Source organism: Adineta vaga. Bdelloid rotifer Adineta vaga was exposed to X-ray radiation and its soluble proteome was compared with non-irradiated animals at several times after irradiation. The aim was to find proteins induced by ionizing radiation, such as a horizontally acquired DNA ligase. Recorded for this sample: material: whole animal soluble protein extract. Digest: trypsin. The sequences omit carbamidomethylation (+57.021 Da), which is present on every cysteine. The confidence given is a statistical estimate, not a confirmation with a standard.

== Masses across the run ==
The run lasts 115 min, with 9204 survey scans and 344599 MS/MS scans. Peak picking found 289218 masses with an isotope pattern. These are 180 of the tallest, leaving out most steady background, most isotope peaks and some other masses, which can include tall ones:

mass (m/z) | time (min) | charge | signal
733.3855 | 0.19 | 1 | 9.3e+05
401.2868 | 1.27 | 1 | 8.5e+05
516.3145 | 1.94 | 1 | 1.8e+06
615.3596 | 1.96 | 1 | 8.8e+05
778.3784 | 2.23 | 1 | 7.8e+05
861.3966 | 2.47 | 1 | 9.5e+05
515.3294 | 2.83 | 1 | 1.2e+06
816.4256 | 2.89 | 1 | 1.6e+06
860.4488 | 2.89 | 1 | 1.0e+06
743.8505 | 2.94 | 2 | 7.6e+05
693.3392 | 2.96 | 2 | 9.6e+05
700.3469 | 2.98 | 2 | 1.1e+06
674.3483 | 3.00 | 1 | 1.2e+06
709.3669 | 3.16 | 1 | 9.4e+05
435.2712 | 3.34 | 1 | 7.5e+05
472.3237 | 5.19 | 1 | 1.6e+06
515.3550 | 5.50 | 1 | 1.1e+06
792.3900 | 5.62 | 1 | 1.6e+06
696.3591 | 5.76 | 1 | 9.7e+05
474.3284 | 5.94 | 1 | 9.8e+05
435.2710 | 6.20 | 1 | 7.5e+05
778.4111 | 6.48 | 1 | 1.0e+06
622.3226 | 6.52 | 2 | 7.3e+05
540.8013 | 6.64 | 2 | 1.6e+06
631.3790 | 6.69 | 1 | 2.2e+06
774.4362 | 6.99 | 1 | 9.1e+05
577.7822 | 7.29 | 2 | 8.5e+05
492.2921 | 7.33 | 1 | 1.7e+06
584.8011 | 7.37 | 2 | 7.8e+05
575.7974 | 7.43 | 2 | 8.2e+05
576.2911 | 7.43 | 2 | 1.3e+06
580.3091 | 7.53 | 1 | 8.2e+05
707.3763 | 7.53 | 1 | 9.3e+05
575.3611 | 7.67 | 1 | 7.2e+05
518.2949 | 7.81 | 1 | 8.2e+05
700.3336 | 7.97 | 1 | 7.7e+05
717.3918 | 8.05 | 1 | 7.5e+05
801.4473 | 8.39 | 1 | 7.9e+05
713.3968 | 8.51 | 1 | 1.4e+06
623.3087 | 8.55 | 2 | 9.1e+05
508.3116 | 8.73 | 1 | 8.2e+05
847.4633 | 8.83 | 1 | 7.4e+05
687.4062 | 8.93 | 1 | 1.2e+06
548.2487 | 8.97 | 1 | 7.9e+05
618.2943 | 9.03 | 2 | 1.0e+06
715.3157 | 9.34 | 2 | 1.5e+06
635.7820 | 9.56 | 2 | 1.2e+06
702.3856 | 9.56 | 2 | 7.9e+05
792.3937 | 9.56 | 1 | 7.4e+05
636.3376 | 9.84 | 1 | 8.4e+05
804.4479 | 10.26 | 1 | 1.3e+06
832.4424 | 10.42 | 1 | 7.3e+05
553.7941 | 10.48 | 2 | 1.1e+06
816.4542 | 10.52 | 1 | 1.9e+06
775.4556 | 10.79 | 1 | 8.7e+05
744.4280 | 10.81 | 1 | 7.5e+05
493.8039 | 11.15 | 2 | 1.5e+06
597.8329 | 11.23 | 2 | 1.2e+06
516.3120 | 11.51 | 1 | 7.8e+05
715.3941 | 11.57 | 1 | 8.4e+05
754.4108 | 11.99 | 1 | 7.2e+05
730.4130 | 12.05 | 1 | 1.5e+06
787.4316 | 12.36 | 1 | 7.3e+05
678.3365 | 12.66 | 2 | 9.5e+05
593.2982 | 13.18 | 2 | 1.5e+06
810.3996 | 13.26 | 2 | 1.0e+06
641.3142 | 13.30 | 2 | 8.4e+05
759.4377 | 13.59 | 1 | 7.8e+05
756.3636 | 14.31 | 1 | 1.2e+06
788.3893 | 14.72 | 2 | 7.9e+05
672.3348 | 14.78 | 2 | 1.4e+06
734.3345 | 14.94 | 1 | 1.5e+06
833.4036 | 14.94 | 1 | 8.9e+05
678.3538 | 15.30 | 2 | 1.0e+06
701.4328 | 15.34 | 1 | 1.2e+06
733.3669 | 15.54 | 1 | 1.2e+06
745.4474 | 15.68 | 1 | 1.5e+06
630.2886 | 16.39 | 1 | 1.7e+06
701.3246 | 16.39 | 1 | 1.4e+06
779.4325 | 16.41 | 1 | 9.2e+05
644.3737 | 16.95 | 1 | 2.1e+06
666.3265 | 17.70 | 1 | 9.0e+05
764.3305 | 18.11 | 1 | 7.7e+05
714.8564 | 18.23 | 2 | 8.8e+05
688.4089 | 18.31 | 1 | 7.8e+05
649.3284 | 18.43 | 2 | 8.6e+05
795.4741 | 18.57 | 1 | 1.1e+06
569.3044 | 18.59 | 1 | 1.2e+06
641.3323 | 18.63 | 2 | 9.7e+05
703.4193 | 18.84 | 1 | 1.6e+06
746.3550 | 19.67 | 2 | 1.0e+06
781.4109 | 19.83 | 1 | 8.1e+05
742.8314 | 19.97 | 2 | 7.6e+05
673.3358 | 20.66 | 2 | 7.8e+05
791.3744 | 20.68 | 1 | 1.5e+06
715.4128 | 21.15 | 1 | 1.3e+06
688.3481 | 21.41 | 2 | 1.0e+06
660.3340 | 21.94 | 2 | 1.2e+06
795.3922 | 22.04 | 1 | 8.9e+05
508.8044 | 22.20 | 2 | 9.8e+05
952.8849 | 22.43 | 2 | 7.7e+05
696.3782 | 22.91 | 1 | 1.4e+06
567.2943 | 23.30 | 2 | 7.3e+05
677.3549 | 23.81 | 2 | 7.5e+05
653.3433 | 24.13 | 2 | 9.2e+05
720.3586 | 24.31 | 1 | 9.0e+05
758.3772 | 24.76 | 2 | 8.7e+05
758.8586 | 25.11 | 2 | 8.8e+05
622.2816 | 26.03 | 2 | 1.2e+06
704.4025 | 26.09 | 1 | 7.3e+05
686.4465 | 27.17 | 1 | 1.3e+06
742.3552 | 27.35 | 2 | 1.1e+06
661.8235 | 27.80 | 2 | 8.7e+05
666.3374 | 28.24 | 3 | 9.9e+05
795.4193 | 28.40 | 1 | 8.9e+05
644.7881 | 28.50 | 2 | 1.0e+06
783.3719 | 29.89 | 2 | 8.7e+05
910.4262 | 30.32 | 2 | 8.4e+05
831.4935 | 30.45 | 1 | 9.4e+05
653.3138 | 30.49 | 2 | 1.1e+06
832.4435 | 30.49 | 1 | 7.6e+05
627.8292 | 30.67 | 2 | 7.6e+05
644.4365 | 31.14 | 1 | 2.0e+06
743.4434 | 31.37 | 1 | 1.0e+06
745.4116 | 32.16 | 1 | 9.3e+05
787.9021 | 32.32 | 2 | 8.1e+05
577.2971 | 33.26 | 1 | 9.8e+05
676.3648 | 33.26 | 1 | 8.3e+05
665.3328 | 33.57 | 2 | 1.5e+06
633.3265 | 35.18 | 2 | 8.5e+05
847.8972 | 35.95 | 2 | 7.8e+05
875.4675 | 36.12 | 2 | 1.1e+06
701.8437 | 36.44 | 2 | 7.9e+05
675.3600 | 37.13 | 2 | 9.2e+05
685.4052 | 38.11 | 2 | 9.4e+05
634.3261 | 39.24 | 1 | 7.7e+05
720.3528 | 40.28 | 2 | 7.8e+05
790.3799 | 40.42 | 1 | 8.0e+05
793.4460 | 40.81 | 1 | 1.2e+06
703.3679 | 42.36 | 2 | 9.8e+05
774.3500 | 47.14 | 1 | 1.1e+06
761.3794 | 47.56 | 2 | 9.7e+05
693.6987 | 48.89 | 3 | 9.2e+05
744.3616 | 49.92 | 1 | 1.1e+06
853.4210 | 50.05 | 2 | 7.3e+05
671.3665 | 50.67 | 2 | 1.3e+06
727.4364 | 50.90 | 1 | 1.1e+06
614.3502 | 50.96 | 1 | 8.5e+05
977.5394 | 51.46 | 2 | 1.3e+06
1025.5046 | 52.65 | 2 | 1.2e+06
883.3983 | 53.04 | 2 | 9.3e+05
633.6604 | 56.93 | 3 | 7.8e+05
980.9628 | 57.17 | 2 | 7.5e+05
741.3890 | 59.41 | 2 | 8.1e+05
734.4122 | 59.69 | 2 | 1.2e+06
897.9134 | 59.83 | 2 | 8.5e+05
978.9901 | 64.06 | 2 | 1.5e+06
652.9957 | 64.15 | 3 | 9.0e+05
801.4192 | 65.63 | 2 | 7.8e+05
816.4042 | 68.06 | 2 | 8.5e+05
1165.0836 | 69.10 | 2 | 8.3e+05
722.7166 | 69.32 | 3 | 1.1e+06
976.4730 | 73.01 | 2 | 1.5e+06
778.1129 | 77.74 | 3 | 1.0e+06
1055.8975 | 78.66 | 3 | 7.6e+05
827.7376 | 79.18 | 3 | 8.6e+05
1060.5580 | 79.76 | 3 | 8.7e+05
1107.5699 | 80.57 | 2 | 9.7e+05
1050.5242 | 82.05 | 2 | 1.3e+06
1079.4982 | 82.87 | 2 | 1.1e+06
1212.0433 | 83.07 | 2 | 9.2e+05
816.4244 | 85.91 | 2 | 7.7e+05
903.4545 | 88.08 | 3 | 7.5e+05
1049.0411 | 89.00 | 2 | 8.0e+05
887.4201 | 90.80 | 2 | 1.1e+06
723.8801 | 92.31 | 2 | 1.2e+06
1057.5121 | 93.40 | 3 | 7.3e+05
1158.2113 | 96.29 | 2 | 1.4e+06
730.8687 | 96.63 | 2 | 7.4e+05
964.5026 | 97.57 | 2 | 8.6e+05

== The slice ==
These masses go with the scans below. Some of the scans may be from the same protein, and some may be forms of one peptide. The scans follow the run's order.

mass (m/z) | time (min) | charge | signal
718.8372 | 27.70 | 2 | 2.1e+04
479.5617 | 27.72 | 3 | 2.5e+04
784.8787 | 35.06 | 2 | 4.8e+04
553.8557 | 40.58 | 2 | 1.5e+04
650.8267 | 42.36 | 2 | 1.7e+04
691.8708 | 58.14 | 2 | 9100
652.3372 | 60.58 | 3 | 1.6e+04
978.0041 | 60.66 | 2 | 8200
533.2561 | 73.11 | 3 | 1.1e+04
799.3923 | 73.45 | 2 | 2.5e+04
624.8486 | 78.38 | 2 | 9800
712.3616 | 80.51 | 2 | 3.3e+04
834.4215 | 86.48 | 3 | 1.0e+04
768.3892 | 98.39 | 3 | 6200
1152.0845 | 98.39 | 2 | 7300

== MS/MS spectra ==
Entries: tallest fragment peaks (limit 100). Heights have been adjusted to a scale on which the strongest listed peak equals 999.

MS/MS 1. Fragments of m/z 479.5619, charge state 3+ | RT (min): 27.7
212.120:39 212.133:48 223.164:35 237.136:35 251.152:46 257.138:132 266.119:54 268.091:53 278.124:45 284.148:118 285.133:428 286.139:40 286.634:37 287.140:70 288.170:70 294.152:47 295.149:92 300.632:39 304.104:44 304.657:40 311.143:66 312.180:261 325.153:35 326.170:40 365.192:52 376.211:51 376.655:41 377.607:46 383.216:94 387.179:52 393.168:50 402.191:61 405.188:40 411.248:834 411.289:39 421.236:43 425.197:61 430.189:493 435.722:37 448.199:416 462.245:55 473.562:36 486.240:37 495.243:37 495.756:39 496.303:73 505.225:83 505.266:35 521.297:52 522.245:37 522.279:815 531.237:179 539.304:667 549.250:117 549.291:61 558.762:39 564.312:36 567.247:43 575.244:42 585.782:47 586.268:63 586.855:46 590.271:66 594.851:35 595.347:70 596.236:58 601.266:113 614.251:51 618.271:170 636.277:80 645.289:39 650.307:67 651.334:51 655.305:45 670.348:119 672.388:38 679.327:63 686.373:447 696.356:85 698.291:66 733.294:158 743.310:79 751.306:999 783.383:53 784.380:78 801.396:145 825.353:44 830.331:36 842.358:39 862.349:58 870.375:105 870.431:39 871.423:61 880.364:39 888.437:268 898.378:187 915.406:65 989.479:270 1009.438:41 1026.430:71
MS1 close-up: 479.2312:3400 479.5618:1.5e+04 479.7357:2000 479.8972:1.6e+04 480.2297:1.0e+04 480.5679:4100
Annotated peaks: {"312.180": "y_2+", "411.248": "y_3+", "539.304": "y_4+", "686.373": "y_5+", "801.396": "y_6+", "888.437": "y_7+", "989.479": "y_8+", "495.243": "y_8++", "650.307": "y_10++", "285.133": "b_2+", "448.199": "b_3+", "549.250": "b_4+", "636.277": "b_5+", "751.306": "b_6+", "898.378": "b_7+", "1026.430": "b_8+", "295.149": "y_2-NH3+", "521.297": "y_4-H2O+", "522.279": "y_4-NH3+", "783.383": "y_6-H2O+", "784.380": "y_6-NH3+", "870.431": "y_7-H2O+", "871.423": "y_7-NH3+", "435.722": "y_7-H2O++", "486.240": "y_8-H2O++", "430.189": "b_3-H2O+", "531.237": "b_4-H2O+", "266.119": "b_4-H2O++", "618.271": "b_5-H2O+", "733.294": "b_6-H2O+", "880.364": "b_7-H2O+", "257.138": "a_2+", "870.375": "a_7+", "473.562": "prec-H2O+++", "237.136": "int VH", "365.192": "int QVH"}
First choice: HFYTSDFQVHR (99%)
From: Uncharacterized protein (IZO911_LOCUS18580, A0A814I8E7, Adineta steineri)

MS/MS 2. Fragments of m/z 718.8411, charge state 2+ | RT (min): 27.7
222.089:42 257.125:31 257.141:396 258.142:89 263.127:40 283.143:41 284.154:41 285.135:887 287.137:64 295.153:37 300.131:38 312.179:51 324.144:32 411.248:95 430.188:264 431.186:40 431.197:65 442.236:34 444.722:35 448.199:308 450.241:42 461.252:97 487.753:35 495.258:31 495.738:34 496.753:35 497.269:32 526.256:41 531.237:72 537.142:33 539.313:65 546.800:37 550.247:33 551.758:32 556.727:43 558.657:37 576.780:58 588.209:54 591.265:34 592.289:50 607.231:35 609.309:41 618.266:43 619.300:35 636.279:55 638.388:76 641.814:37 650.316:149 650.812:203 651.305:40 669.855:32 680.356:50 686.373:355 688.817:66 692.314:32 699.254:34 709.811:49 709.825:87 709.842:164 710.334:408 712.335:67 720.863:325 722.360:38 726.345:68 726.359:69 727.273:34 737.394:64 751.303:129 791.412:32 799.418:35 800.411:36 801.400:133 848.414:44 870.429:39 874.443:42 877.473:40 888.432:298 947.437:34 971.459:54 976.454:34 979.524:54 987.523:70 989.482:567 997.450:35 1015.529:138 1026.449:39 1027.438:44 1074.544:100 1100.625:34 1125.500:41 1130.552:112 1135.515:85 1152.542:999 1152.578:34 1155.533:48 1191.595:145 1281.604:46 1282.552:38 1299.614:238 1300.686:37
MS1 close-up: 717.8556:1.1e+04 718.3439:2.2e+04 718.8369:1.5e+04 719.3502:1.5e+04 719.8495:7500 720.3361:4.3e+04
Same neutral mass as scan 1, in a different charge state and at about the same time. Recurring here: scan 1's y_2+, y_3+, y_4+, y_5+, y_6+, y_7+, y_8+ and y_10++.
Annotated peaks: {"312.179": "y_2+", "411.248": "y_3+", "539.313": "y_4+", "686.373": "y_5+", "801.400": "y_6+", "888.432": "y_7+", "444.722": "y_7++", "989.482": "y_8+", "1152.542": "y_9+", "576.780": "y_9++", "1299.614": "y_10+", "650.316": "y_10++", "285.135": "b_2+", "448.199": "b_3+", "636.279": "b_5+", "751.303": "b_6+", "1026.449": "b_8+", "1125.500": "b_9+", "295.153": "y_2-NH3+", "870.429": "y_7-H2O+", "971.459": "y_8-H2O+", "1135.515": "y_9-NH3+", "1281.604": "y_10-H2O+", "430.188": "b_3-H2O+", "531.237": "b_4-H2O+", "618.266": "b_5-H2O+", "257.141": "a_2+", "709.842": "prec-H2O++", "710.334": "prec-NH3++", "650.812": "y_10++ isotope"}
First choice: HFYTSDFQVHR (99%)
From: Uncharacterized protein (IZO911_LOCUS18580, A0A814I8E7, Adineta steineri)

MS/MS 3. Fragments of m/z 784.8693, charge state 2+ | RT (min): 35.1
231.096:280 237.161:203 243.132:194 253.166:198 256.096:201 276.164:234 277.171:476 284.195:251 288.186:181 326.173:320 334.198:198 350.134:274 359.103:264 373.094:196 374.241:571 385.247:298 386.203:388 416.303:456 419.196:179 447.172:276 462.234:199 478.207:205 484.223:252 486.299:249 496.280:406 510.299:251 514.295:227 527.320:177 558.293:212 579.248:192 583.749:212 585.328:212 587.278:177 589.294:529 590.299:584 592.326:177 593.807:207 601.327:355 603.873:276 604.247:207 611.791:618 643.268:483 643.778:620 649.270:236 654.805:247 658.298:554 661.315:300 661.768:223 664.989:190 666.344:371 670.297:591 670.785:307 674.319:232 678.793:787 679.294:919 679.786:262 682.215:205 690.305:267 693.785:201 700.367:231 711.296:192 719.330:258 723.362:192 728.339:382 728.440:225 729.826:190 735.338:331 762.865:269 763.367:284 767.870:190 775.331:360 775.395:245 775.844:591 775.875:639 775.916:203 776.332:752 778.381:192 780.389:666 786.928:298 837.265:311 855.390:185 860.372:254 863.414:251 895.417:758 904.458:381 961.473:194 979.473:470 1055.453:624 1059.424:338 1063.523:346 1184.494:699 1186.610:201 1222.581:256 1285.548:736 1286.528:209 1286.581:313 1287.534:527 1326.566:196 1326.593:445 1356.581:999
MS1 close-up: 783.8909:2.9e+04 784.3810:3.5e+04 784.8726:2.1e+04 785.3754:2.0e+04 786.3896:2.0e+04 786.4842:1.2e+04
Annotated peaks: {"374.241": "y_3+", "666.344": "y_5+", "780.389": "y_6+", "895.417": "y_7+", "1055.453": "y_8+", "1184.494": "y_9+", "1285.548": "y_10+", "643.268": "y_10++", "1356.581": "y_11+", "678.793": "y_11++", "735.338": "y_12++", "284.195": "b_3+", "385.247": "b_4+", "514.295": "b_5+", "674.319": "b_6+", "763.367": "y_6-NH3+", "583.749": "y_9-H2O++", "496.280": "b_5-H2O+", "775.875": "prec-H2O++", "679.294": "y_11++ isotope"}
First choice: VIATECDNYENLK (99%)
From: a variant or close relative of Uncharacterized protein (IZO911_LOCUS18580, A0A814I8E7, Adineta steineri)

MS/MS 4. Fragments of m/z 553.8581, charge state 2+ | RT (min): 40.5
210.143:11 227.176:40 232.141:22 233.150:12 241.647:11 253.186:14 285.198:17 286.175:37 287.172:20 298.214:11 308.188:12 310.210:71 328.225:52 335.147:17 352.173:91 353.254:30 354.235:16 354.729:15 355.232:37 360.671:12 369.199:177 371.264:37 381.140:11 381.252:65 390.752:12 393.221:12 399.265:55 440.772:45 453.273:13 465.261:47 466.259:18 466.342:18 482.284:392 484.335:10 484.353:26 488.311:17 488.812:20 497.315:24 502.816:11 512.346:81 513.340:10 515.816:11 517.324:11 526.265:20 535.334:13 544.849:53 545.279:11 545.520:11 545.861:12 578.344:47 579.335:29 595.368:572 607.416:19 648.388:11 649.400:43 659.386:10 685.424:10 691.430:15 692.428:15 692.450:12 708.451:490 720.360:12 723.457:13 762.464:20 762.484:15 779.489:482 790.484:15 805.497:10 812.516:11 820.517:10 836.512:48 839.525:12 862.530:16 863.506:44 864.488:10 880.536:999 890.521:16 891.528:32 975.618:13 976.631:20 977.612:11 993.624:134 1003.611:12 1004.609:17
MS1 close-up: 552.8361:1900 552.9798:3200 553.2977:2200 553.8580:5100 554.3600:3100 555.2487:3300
Annotated peaks: {"232.141": "y_2+", "369.199": "y_3+", "482.284": "y_4+", "595.368": "y_5+", "708.451": "y_6+", "354.729": "y_6++", "779.489": "y_7+", "880.536": "y_8+", "440.772": "y_8++", "993.624": "y_9+", "497.315": "y_9++", "227.176": "b_2+", "328.225": "b_3+", "399.265": "b_4+", "512.346": "b_5+", "352.173": "y_3-NH3+", "465.261": "y_4-NH3+", "578.344": "y_5-NH3+", "691.430": "y_6-NH3+", "762.464": "y_7-NH3+", "862.530": "y_8-H2O+", "863.506": "y_8-NH3+", "975.618": "y_9-H2O+", "488.311": "y_9-H2O++", "310.210": "b_3-H2O+", "381.252": "b_4-H2O+", "607.416": "b_6-H2O+", "371.264": "a_4+", "484.353": "a_5+", "544.849": "prec-H2O++", "286.175": "int LTA", "298.214": "int AII", "488.812": "y_9-H2O++ isotope"}
First choice: LLTAIIIHGR (99%)
From: Uncharacterized protein (IZO911_LOCUS18580, A0A814I8E7, Adineta steineri)

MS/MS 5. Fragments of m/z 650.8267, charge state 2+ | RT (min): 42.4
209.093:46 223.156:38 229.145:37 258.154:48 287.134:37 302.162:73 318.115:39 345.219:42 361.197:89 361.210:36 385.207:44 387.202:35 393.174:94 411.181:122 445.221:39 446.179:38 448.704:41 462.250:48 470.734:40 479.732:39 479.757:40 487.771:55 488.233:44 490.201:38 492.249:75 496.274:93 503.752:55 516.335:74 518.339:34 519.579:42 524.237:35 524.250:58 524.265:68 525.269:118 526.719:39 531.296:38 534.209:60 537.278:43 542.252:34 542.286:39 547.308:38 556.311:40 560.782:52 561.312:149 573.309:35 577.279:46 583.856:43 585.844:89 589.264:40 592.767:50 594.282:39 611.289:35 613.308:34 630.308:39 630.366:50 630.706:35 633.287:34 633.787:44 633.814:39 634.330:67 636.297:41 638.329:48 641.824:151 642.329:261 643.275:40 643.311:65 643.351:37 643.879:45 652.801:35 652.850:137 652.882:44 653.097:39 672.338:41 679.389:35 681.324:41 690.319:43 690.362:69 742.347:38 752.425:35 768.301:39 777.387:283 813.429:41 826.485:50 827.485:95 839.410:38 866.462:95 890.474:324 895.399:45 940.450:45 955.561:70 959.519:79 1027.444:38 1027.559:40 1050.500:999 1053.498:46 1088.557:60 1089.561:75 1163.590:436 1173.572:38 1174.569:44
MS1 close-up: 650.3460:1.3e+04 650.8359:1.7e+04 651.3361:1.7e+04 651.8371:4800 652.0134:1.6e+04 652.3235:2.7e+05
Annotated peaks: {"361.197": "y_2+", "462.250": "y_3+", "561.312": "y_4+", "690.362": "y_5+", "777.387": "y_6+", "890.474": "y_7+", "1050.500": "y_8+", "1163.590": "y_9+", "411.181": "b_3+", "524.265": "b_4+", "611.289": "b_5+", "839.410": "b_7+", "940.450": "b_8+", "470.734": "b_8++", "445.221": "y_3-NH3+", "672.338": "y_5-H2O+", "393.174": "b_3-H2O+", "223.156": "a_2+", "641.824": "prec-H2O++", "387.202": "int VTW"}
First choice: HLCISEVTWR (99%)
From: GPI-anchor transamidase (XAT740_LOCUS22520, A0A814USS4, Adineta ricciae)

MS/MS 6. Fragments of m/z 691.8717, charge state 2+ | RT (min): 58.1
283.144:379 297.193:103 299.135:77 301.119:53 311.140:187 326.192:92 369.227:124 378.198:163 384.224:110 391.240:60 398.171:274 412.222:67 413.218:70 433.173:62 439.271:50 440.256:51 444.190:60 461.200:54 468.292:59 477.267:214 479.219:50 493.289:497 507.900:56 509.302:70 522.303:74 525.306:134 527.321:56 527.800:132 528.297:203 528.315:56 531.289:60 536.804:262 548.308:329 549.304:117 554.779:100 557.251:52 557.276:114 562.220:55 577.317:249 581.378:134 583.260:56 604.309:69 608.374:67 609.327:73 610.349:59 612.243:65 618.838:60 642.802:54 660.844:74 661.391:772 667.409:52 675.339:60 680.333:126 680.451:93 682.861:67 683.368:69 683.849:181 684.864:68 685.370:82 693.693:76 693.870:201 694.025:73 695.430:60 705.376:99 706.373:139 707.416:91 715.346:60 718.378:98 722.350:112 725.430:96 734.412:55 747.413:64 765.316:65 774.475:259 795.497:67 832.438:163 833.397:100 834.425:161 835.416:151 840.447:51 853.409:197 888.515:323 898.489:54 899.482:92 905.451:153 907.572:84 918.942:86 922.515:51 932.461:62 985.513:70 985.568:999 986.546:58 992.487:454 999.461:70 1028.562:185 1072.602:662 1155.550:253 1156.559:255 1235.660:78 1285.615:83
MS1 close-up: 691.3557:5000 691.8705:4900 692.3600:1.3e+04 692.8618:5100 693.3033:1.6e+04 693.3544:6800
Annotated peaks: {"378.198": "y_4+", "477.267": "y_5+", "548.308": "y_6+", "661.391": "y_7+", "774.475": "y_8+", "888.515": "y_9+", "985.568": "y_10+", "493.289": "y_10++", "1072.602": "y_11+", "536.804": "y_11++", "1235.660": "y_12+", "311.140": "b_2+", "398.171": "b_3+", "722.350": "b_6+", "527.800": "y_11-H2O++", "609.327": "y_12-H2O++", "283.144": "a_2+", "682.861": "prec-H2O++", "299.135": "int SPN", "412.222": "int SPNI", "608.374": "int PNILAV", "683.368": "prec-H2O++ isotope"}
First choice: FYSPNILAVGSSK (99%)
From: GPI-anchor transamidase (XAT740_LOCUS22520, A0A814USS4, Adineta ricciae)
Probably mixed in: VEYSAEQWLMK (2+, m/z 692.34): y_3+ 391.240, y_4+ 577.317, y_5+ 705.376, y_7+ 905.451, y_8+ 992.487, y_9+ 1155.550

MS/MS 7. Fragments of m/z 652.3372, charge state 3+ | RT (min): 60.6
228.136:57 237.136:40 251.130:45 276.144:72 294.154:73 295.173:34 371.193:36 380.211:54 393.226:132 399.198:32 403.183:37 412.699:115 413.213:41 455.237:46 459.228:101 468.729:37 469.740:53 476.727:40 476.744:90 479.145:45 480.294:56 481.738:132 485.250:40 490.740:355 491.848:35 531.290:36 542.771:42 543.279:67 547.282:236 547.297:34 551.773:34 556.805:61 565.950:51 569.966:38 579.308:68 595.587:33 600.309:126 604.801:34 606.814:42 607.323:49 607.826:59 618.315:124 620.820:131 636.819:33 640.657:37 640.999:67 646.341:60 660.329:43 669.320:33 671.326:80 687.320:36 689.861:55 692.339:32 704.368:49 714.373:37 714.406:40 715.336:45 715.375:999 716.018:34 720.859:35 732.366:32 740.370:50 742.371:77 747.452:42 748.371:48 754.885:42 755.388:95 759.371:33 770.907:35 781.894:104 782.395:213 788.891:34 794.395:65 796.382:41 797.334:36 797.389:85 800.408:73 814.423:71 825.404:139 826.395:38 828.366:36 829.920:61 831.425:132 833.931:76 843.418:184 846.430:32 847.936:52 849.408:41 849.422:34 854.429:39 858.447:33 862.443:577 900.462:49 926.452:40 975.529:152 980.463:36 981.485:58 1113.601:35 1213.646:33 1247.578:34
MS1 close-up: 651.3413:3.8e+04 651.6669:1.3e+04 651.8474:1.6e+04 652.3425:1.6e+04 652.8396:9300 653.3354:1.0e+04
Annotated peaks: {"531.290": "y_4+", "618.315": "y_5+", "715.375": "y_6+", "862.443": "y_7+", "975.529": "y_8+", "556.805": "y_9++", "1213.646": "y_10+", "607.323": "y_10++", "781.894": "y_12++", "831.425": "y_13++", "294.154": "b_3+", "393.226": "b_4+", "579.308": "b_5+", "742.371": "b_6+", "843.418": "b_7+", "980.463": "b_8+", "490.740": "b_8++", "547.282": "b_9++", "620.820": "b_10++", "600.309": "y_5-H2O+", "276.144": "b_3-H2O+", "825.404": "b_7-H2O+", "413.213": "b_7-H2O++", "481.738": "b_8-H2O++", "660.329": "b_11-H2O++", "714.373": "a_6+", "646.341": "prec-H2O+++", "237.136": "int VH", "607.826": "y_10++ isotope"}
First choice: GVHVWYTHLFPSDQLR (99%)
From: Uncharacterized protein (IZO911_LOCUS18580, A0A814I8E7, Adineta steineri)

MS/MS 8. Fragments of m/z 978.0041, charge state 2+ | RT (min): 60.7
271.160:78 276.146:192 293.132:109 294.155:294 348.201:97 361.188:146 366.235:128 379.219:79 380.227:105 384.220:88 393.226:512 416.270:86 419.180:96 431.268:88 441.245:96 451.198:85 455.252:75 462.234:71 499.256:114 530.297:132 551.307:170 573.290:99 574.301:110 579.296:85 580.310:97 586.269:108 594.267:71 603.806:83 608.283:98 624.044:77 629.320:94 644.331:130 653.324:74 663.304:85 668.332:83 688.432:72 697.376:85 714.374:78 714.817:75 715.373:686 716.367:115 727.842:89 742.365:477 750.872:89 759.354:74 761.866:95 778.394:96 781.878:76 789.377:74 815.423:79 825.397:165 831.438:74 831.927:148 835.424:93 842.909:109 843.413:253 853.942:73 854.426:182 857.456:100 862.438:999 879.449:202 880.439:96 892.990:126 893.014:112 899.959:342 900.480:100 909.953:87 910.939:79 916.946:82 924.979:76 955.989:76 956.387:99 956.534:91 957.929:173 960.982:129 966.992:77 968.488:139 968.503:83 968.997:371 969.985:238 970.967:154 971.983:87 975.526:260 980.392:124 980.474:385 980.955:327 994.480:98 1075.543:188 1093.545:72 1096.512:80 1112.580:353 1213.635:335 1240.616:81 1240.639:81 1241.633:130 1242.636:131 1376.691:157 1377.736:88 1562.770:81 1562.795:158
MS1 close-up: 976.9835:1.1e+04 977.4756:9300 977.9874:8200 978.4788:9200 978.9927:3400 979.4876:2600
Same neutral mass as scan 7, at another charge and at about the same time. Recurring here: scan 7's b_7+, b_8+, y_6+, y_7+, y_8+, y_10+, y_12++ and y_13++.
Annotated peaks: {"715.373": "y_6+", "862.438": "y_7+", "975.526": "y_8+", "1112.580": "y_9+", "1213.635": "y_10+", "1376.691": "y_11+", "1562.770": "y_12+", "781.878": "y_12++", "831.438": "y_13++", "899.959": "y_14++", "294.155": "b_3+", "393.226": "b_4+", "579.296": "b_5+", "742.365": "b_6+", "843.413": "b_7+", "980.474": "b_8+", "1093.545": "b_9+", "1240.616": "b_10+", "697.376": "y_6-H2O+", "276.146": "b_3-H2O+", "825.397": "b_7-H2O+", "1075.543": "b_9-H2O+", "551.307": "a_5+", "714.374": "a_6+", "815.423": "a_7+", "968.997": "prec-H2O++", "451.198": "int WYT"}
First choice: GVHVWYTHLFPSDQLR (99%)
From: Uncharacterized protein (IZO911_LOCUS18580, A0A814I8E7, Adineta steineri)

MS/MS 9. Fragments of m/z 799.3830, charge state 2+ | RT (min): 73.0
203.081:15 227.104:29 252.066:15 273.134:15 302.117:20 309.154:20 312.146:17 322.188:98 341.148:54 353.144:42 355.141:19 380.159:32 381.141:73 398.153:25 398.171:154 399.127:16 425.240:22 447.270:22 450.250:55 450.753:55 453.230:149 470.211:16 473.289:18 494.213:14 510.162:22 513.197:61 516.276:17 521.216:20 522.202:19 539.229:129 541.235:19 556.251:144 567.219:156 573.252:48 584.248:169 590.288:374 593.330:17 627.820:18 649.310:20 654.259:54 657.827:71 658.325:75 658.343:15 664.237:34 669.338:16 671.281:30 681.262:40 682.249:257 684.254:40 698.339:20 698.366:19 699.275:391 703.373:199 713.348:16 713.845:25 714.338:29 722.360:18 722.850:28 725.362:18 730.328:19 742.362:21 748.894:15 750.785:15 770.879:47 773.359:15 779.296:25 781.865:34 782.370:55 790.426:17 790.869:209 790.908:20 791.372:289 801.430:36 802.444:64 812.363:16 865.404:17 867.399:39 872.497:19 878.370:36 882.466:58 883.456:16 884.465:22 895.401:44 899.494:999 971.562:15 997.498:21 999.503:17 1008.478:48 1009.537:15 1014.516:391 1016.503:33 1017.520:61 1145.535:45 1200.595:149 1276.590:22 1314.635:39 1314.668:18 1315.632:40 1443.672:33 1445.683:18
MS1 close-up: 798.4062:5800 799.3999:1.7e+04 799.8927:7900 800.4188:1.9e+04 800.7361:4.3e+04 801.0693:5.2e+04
Annotated peaks: {"322.188": "y_2+", "453.230": "y_3+", "590.288": "y_4+", "703.373": "y_5+", "802.444": "y_6+", "899.494": "y_7+", "450.250": "y_7++", "1014.516": "y_8+", "1200.595": "y_9+", "1314.635": "y_10+", "657.827": "y_10++", "1443.672": "y_11+", "722.360": "y_11++", "770.879": "y_12++", "398.171": "b_4+", "584.248": "b_5+", "699.275": "b_6+", "895.401": "b_8+", "1008.478": "b_9+", "1145.535": "b_10+", "1276.590": "b_11+", "573.252": "y_4-NH3+", "882.466": "y_7-NH3+", "997.498": "y_8-NH3+", "649.310": "y_10-NH3++", "713.348": "y_11-H2O++", "713.845": "y_11-NH3++", "380.159": "b_4-H2O+", "381.141": "b_4-NH3+", "567.219": "b_5-NH3+", "681.262": "b_6-H2O+", "682.249": "b_6-NH3+", "779.296": "b_7-NH3+", "878.370": "b_8-NH3+", "556.251": "a_5+", "671.281": "a_6+", "867.399": "a_8+", "790.869": "prec-NH3++", "227.104": "int PE", "341.148": "int PEN", "425.240": "int DPVL", "447.270": "int PVLH", "450.753": "y_7++ isotope", "658.325": "y_10++ isotope", "791.372": "prec-NH3++ isotope", "1315.632": "y_10+ isotope"}
First choice: GPENWDPVLHMFR (99%)
From: Uncharacterized protein (IZO911_LOCUS18580, A0A814I8E7, Adineta steineri)

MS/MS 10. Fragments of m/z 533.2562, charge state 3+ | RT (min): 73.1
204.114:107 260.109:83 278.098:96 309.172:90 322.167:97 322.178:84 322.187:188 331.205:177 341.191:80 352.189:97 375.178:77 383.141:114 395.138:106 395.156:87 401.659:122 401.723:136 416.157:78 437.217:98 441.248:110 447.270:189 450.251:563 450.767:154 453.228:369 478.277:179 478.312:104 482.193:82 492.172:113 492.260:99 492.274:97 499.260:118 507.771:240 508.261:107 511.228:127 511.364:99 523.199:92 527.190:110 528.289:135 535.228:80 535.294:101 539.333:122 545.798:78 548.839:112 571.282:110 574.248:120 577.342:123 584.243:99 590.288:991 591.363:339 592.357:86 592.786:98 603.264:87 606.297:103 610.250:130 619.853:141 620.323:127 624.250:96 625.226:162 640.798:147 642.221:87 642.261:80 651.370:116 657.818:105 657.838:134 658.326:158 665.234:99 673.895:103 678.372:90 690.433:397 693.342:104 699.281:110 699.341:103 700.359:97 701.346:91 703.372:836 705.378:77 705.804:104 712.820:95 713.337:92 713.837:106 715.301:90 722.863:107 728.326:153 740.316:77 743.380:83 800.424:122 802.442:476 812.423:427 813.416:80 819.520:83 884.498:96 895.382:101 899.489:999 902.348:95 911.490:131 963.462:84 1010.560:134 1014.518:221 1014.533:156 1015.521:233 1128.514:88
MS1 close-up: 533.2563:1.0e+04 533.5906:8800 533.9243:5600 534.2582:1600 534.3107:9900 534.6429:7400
The same neutral mass as scan 9, at another charge and at about the same time. The peaks in common include that scan's y_3+, y_4+, y_5+, y_6+, y_7+, y_7++, y_8+ and y_10++.
Annotated peaks: {"322.187": "y_2+", "453.228": "y_3+", "590.288": "y_4+", "703.372": "y_5+", "352.189": "y_5++", "802.442": "y_6+", "401.723": "y_6++", "899.489": "y_7+", "450.251": "y_7++", "1014.518": "y_8+", "507.771": "y_8++", "657.818": "y_10++", "584.243": "b_5+", "699.281": "b_6+", "895.382": "b_8+", "713.337": "y_11-H2O++", "713.837": "y_11-NH3++", "1128.514": "b_10-NH3+", "416.157": "int NWD", "447.270": "int PVLH", "1015.521": "y_8+ isotope"}
First choice: GPENWDPVLHMFR (99%)
From: Uncharacterized protein (IZO911_LOCUS18580, A0A814I8E7, Adineta steineri)

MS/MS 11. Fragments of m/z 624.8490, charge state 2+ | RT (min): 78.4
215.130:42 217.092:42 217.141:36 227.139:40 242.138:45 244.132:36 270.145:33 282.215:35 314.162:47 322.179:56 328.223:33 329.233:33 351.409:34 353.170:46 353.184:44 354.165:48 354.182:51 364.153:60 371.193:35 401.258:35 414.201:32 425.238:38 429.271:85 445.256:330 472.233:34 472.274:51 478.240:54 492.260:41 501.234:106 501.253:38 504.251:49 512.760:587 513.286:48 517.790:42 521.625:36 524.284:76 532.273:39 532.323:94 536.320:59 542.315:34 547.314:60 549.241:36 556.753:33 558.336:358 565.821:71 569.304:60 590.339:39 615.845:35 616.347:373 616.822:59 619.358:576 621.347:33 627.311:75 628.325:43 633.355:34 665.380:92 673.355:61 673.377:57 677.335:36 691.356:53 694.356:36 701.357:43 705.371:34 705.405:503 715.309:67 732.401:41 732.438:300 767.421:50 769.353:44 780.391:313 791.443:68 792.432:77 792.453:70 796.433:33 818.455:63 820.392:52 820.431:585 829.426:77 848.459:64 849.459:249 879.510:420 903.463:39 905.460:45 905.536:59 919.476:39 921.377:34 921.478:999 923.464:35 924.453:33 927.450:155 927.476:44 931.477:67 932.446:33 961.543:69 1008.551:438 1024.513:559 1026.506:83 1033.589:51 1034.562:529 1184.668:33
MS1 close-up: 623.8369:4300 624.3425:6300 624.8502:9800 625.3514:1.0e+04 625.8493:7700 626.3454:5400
Annotated peaks: {"445.256": "y_4+", "558.336": "y_5+", "705.405": "y_6+", "820.431": "y_7+", "921.478": "y_8+", "1034.562": "y_9+", "517.790": "y_9++", "328.223": "b_3+", "429.271": "b_4+", "903.463": "y_8-H2O+", "673.355": "b_6-H2O+", "615.845": "prec-H2O++", "364.153": "int TDF"}
First choice: TLLTDFIGNVR (99%)
From: GPI-anchor transamidase (XAT740_LOCUS22520, A0A814USS4, Adineta ricciae)
Probably mixed in: QLEFISFPIR (2+, m/z 625.35): b_3+ 371.193, y_4+ 532.323, y_5+ 619.358, y_6+ 732.438, y_7+ 879.510, y_8+ 1008.551

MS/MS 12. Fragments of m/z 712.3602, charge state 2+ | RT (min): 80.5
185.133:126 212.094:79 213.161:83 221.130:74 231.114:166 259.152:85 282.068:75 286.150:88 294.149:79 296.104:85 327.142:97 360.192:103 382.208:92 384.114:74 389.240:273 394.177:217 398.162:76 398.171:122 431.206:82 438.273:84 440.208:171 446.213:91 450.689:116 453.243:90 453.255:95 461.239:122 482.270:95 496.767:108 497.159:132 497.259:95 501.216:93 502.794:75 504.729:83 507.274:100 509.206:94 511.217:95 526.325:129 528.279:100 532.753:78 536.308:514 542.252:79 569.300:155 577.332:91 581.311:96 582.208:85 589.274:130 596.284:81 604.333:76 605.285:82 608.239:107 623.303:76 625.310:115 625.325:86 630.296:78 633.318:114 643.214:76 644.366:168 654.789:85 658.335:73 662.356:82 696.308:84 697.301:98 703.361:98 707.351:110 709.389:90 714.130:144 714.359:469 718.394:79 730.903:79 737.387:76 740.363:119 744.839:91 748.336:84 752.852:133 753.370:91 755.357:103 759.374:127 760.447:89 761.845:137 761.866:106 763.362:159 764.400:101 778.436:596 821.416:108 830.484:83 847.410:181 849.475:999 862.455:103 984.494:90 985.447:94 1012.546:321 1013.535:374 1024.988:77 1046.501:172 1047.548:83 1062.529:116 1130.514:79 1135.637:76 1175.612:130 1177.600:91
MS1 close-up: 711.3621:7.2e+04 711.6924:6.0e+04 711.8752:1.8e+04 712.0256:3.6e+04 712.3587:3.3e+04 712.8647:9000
Annotated peaks: {"389.240": "y_3+", "536.308": "y_4+", "778.436": "y_6+", "849.475": "y_7+", "1012.546": "y_8+", "1175.612": "y_9+", "759.374": "b_6+", "231.114": "b_2-H2O+", "394.177": "b_3-H2O+", "221.130": "a_2+", "703.361": "prec-H2O++", "398.171": "int YYA", "461.239": "int ALEF"}
First choice: FTYYALEFLEK (99%)
From: GPI-anchor transamidase (XAT740_LOCUS22520, A0A814USS4, Adineta ricciae)

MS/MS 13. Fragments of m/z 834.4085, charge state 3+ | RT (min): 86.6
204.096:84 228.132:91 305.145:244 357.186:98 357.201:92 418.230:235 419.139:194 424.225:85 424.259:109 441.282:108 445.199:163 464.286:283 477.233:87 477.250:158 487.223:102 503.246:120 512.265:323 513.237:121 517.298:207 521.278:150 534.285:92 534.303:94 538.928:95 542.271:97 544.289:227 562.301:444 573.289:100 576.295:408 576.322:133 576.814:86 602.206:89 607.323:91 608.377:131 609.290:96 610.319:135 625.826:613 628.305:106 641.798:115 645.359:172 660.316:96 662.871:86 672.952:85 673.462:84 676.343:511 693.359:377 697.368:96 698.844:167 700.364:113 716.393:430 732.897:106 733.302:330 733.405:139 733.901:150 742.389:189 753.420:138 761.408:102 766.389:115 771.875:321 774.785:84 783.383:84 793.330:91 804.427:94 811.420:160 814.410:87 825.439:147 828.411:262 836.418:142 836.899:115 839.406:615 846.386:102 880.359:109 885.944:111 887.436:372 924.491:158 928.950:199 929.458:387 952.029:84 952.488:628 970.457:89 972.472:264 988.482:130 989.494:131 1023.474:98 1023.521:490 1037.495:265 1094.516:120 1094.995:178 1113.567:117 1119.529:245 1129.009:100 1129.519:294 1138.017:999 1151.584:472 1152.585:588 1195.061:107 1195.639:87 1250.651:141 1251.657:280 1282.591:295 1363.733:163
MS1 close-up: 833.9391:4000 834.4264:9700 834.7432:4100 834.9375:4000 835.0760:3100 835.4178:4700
Annotated peaks: {"464.286": "y_4+", "693.359": "y_7+", "887.436": "y_9+", "988.482": "y_10+", "1119.529": "y_11+", "1282.591": "y_12+", "641.798": "y_12++", "771.875": "y_14++", "828.411": "y_15++", "928.950": "y_17++", "972.472": "y_18++", "1094.516": "y_20++", "1138.017": "y_21++", "846.386": "b_8+", "1129.009": "y_21-H2O++", "1129.519": "y_21-NH3++", "419.139": "int SDES", "424.225": "int FIY", "929.458": "y_17++ isotope"}
First choice: LLSDESSNIFIYMTGHGGDGFLK (99%)
From: GPI-anchor transamidase (XAT740_LOCUS22520, A0A814USS4, Adineta ricciae)

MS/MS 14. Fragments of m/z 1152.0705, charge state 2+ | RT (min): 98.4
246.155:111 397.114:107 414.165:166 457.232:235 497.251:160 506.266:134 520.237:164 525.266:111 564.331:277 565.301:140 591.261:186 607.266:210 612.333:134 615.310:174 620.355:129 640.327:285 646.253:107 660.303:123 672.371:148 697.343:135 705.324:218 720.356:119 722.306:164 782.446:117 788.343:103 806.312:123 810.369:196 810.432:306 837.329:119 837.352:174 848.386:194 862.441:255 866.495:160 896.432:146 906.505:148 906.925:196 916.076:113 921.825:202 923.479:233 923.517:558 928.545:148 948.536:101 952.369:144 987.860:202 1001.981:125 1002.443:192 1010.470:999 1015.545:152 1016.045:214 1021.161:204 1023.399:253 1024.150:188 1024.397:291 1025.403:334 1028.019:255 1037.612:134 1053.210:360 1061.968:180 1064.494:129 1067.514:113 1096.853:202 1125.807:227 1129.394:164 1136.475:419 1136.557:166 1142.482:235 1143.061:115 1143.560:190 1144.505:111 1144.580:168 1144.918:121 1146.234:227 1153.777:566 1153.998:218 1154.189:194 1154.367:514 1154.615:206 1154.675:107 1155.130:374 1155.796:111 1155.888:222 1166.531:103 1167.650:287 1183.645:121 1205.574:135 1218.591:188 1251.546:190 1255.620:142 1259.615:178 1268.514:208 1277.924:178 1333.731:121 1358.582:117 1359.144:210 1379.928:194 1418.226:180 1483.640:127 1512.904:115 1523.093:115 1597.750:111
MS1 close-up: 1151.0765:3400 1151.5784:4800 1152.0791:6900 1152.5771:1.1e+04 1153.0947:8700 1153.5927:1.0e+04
Annotated peaks: {"246.155": "y_2+", "520.237": "y_4+", "591.261": "y_5+", "722.306": "y_6+", "837.329": "y_7+", "952.369": "y_8+", "1023.399": "y_9+", "1136.475": "y_10+", "1010.470": "y_18++", "697.343": "b_7+", "810.432": "b_8+", "923.517": "b_9+", "1167.650": "b_11+", "565.301": "b_6-H2O+", "906.505": "b_9-NH3+", "1333.731": "b_13-H2O+", "1143.061": "prec-H2O++", "1143.560": "prec-NH3++", "640.327": "int PDSNII", "1024.397": "y_9+ isotope", "1025.403": "y_9+ 2nd isotope"}
First choice: LGIPDSNIILMLADDMACNAR (99%)
From: GPI-anchor transamidase (XAT740_LOCUS22520, A0A814USS4, Adineta ricciae)

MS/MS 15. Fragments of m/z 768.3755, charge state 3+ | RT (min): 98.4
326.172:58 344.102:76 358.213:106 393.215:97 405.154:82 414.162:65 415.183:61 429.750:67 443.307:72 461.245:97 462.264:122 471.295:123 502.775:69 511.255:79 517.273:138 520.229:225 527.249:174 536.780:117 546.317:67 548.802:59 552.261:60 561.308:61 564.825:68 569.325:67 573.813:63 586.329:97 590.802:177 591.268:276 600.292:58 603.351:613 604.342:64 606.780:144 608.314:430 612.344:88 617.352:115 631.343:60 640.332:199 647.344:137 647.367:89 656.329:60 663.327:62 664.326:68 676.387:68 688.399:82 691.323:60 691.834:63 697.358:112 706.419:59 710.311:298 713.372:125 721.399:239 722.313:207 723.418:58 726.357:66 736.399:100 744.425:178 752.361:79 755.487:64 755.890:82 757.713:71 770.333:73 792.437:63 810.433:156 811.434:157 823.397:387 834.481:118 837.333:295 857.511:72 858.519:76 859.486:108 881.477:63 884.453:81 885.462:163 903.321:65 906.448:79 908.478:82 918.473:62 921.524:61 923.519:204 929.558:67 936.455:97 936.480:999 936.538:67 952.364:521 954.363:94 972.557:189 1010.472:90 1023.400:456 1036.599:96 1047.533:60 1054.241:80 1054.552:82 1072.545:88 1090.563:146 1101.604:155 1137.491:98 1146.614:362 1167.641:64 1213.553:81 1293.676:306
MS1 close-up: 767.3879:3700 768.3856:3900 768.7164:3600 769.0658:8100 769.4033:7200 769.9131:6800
Same neutral mass as scan 14, at another charge and at about the same time. Shared peaks include that scan's b_11+, y_4+, y_5+, y_6+, y_7+, y_8+, y_9+ and y_18++.
Annotated peaks: {"520.229": "y_4+", "591.268": "y_5+", "722.313": "y_6+", "837.333": "y_7+", "952.364": "y_8+", "1023.400": "y_9+", "1010.472": "y_18++", "697.358": "b_7+", "810.433": "b_8+", "923.519": "b_9+", "1036.599": "b_10+", "1167.641": "b_11+", "792.437": "b_8-H2O+", "326.172": "int IPD", "414.162": "int PDSN", "415.183": "int LADD", "527.249": "int PDSNI", "640.332": "int PDSNII", "811.434": "b_8+ isotope"}
First choice: LGIPDSNIILMLADDMACNAR (99%)
From: GPI-anchor transamidase (XAT740_LOCUS22520, A0A814USS4, Adineta ricciae)

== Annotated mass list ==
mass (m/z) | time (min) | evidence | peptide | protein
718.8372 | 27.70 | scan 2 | HFYTSDFQVHR | Uncharacterized protein (A0A814I8E7)
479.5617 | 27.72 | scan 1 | HFYTSDFQVHR | Uncharacterized protein (A0A814I8E7)
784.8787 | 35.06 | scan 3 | VIATECDNYENLK | a variant or close relative of Uncharacterized protein (A0A814I8E7)
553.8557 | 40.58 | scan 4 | LLTAIIIHGR | Uncharacterized protein (A0A814I8E7)
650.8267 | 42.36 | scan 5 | HLCISEVTWR | GPI-anchor transamidase (A0A814USS4)
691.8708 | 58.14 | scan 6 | FYSPNILAVGSSK | GPI-anchor transamidase (A0A814USS4)
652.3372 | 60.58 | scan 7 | GVHVWYTHLFPSDQLR | Uncharacterized protein (A0A814I8E7)
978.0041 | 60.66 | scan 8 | GVHVWYTHLFPSDQLR | Uncharacterized protein (A0A814I8E7)
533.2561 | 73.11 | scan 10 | GPENWDPVLHMFR | Uncharacterized protein (A0A814I8E7)
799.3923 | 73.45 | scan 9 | GPENWDPVLHMFR | Uncharacterized protein (A0A814I8E7)
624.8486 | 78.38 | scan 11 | TLLTDFIGNVR | GPI-anchor transamidase (A0A814USS4)
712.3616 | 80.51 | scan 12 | FTYYALEFLEK | GPI-anchor transamidase (A0A814USS4)
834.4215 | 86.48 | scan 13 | LLSDESSNIFIYMTGHGGDGFLK | GPI-anchor transamidase (A0A814USS4)
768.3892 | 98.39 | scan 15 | LGIPDSNIILMLADDMACNAR | GPI-anchor transamidase (A0A814USS4)
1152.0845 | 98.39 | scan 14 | LGIPDSNIILMLADDMACNAR | GPI-anchor transamidase (A0A814USS4)

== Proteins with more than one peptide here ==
- Scans 1, 2, 3, 4, 7, 8, 9 and 10: 5 peptides of Uncharacterized protein (IZO911_LOCUS18580, A0A814I8E7, Adineta steineri) or of its close relatives.
- Scans 5, 6, 11, 12, 13, 14 and 15: 6 peptides of GPI-anchor transamidase (XAT740_LOCUS22520, A0A814USS4, Adineta ricciae). These scans cover residues 64-84, 138-160, 204-216, 238-248, 267-276 and 288-298 of its 345 residues.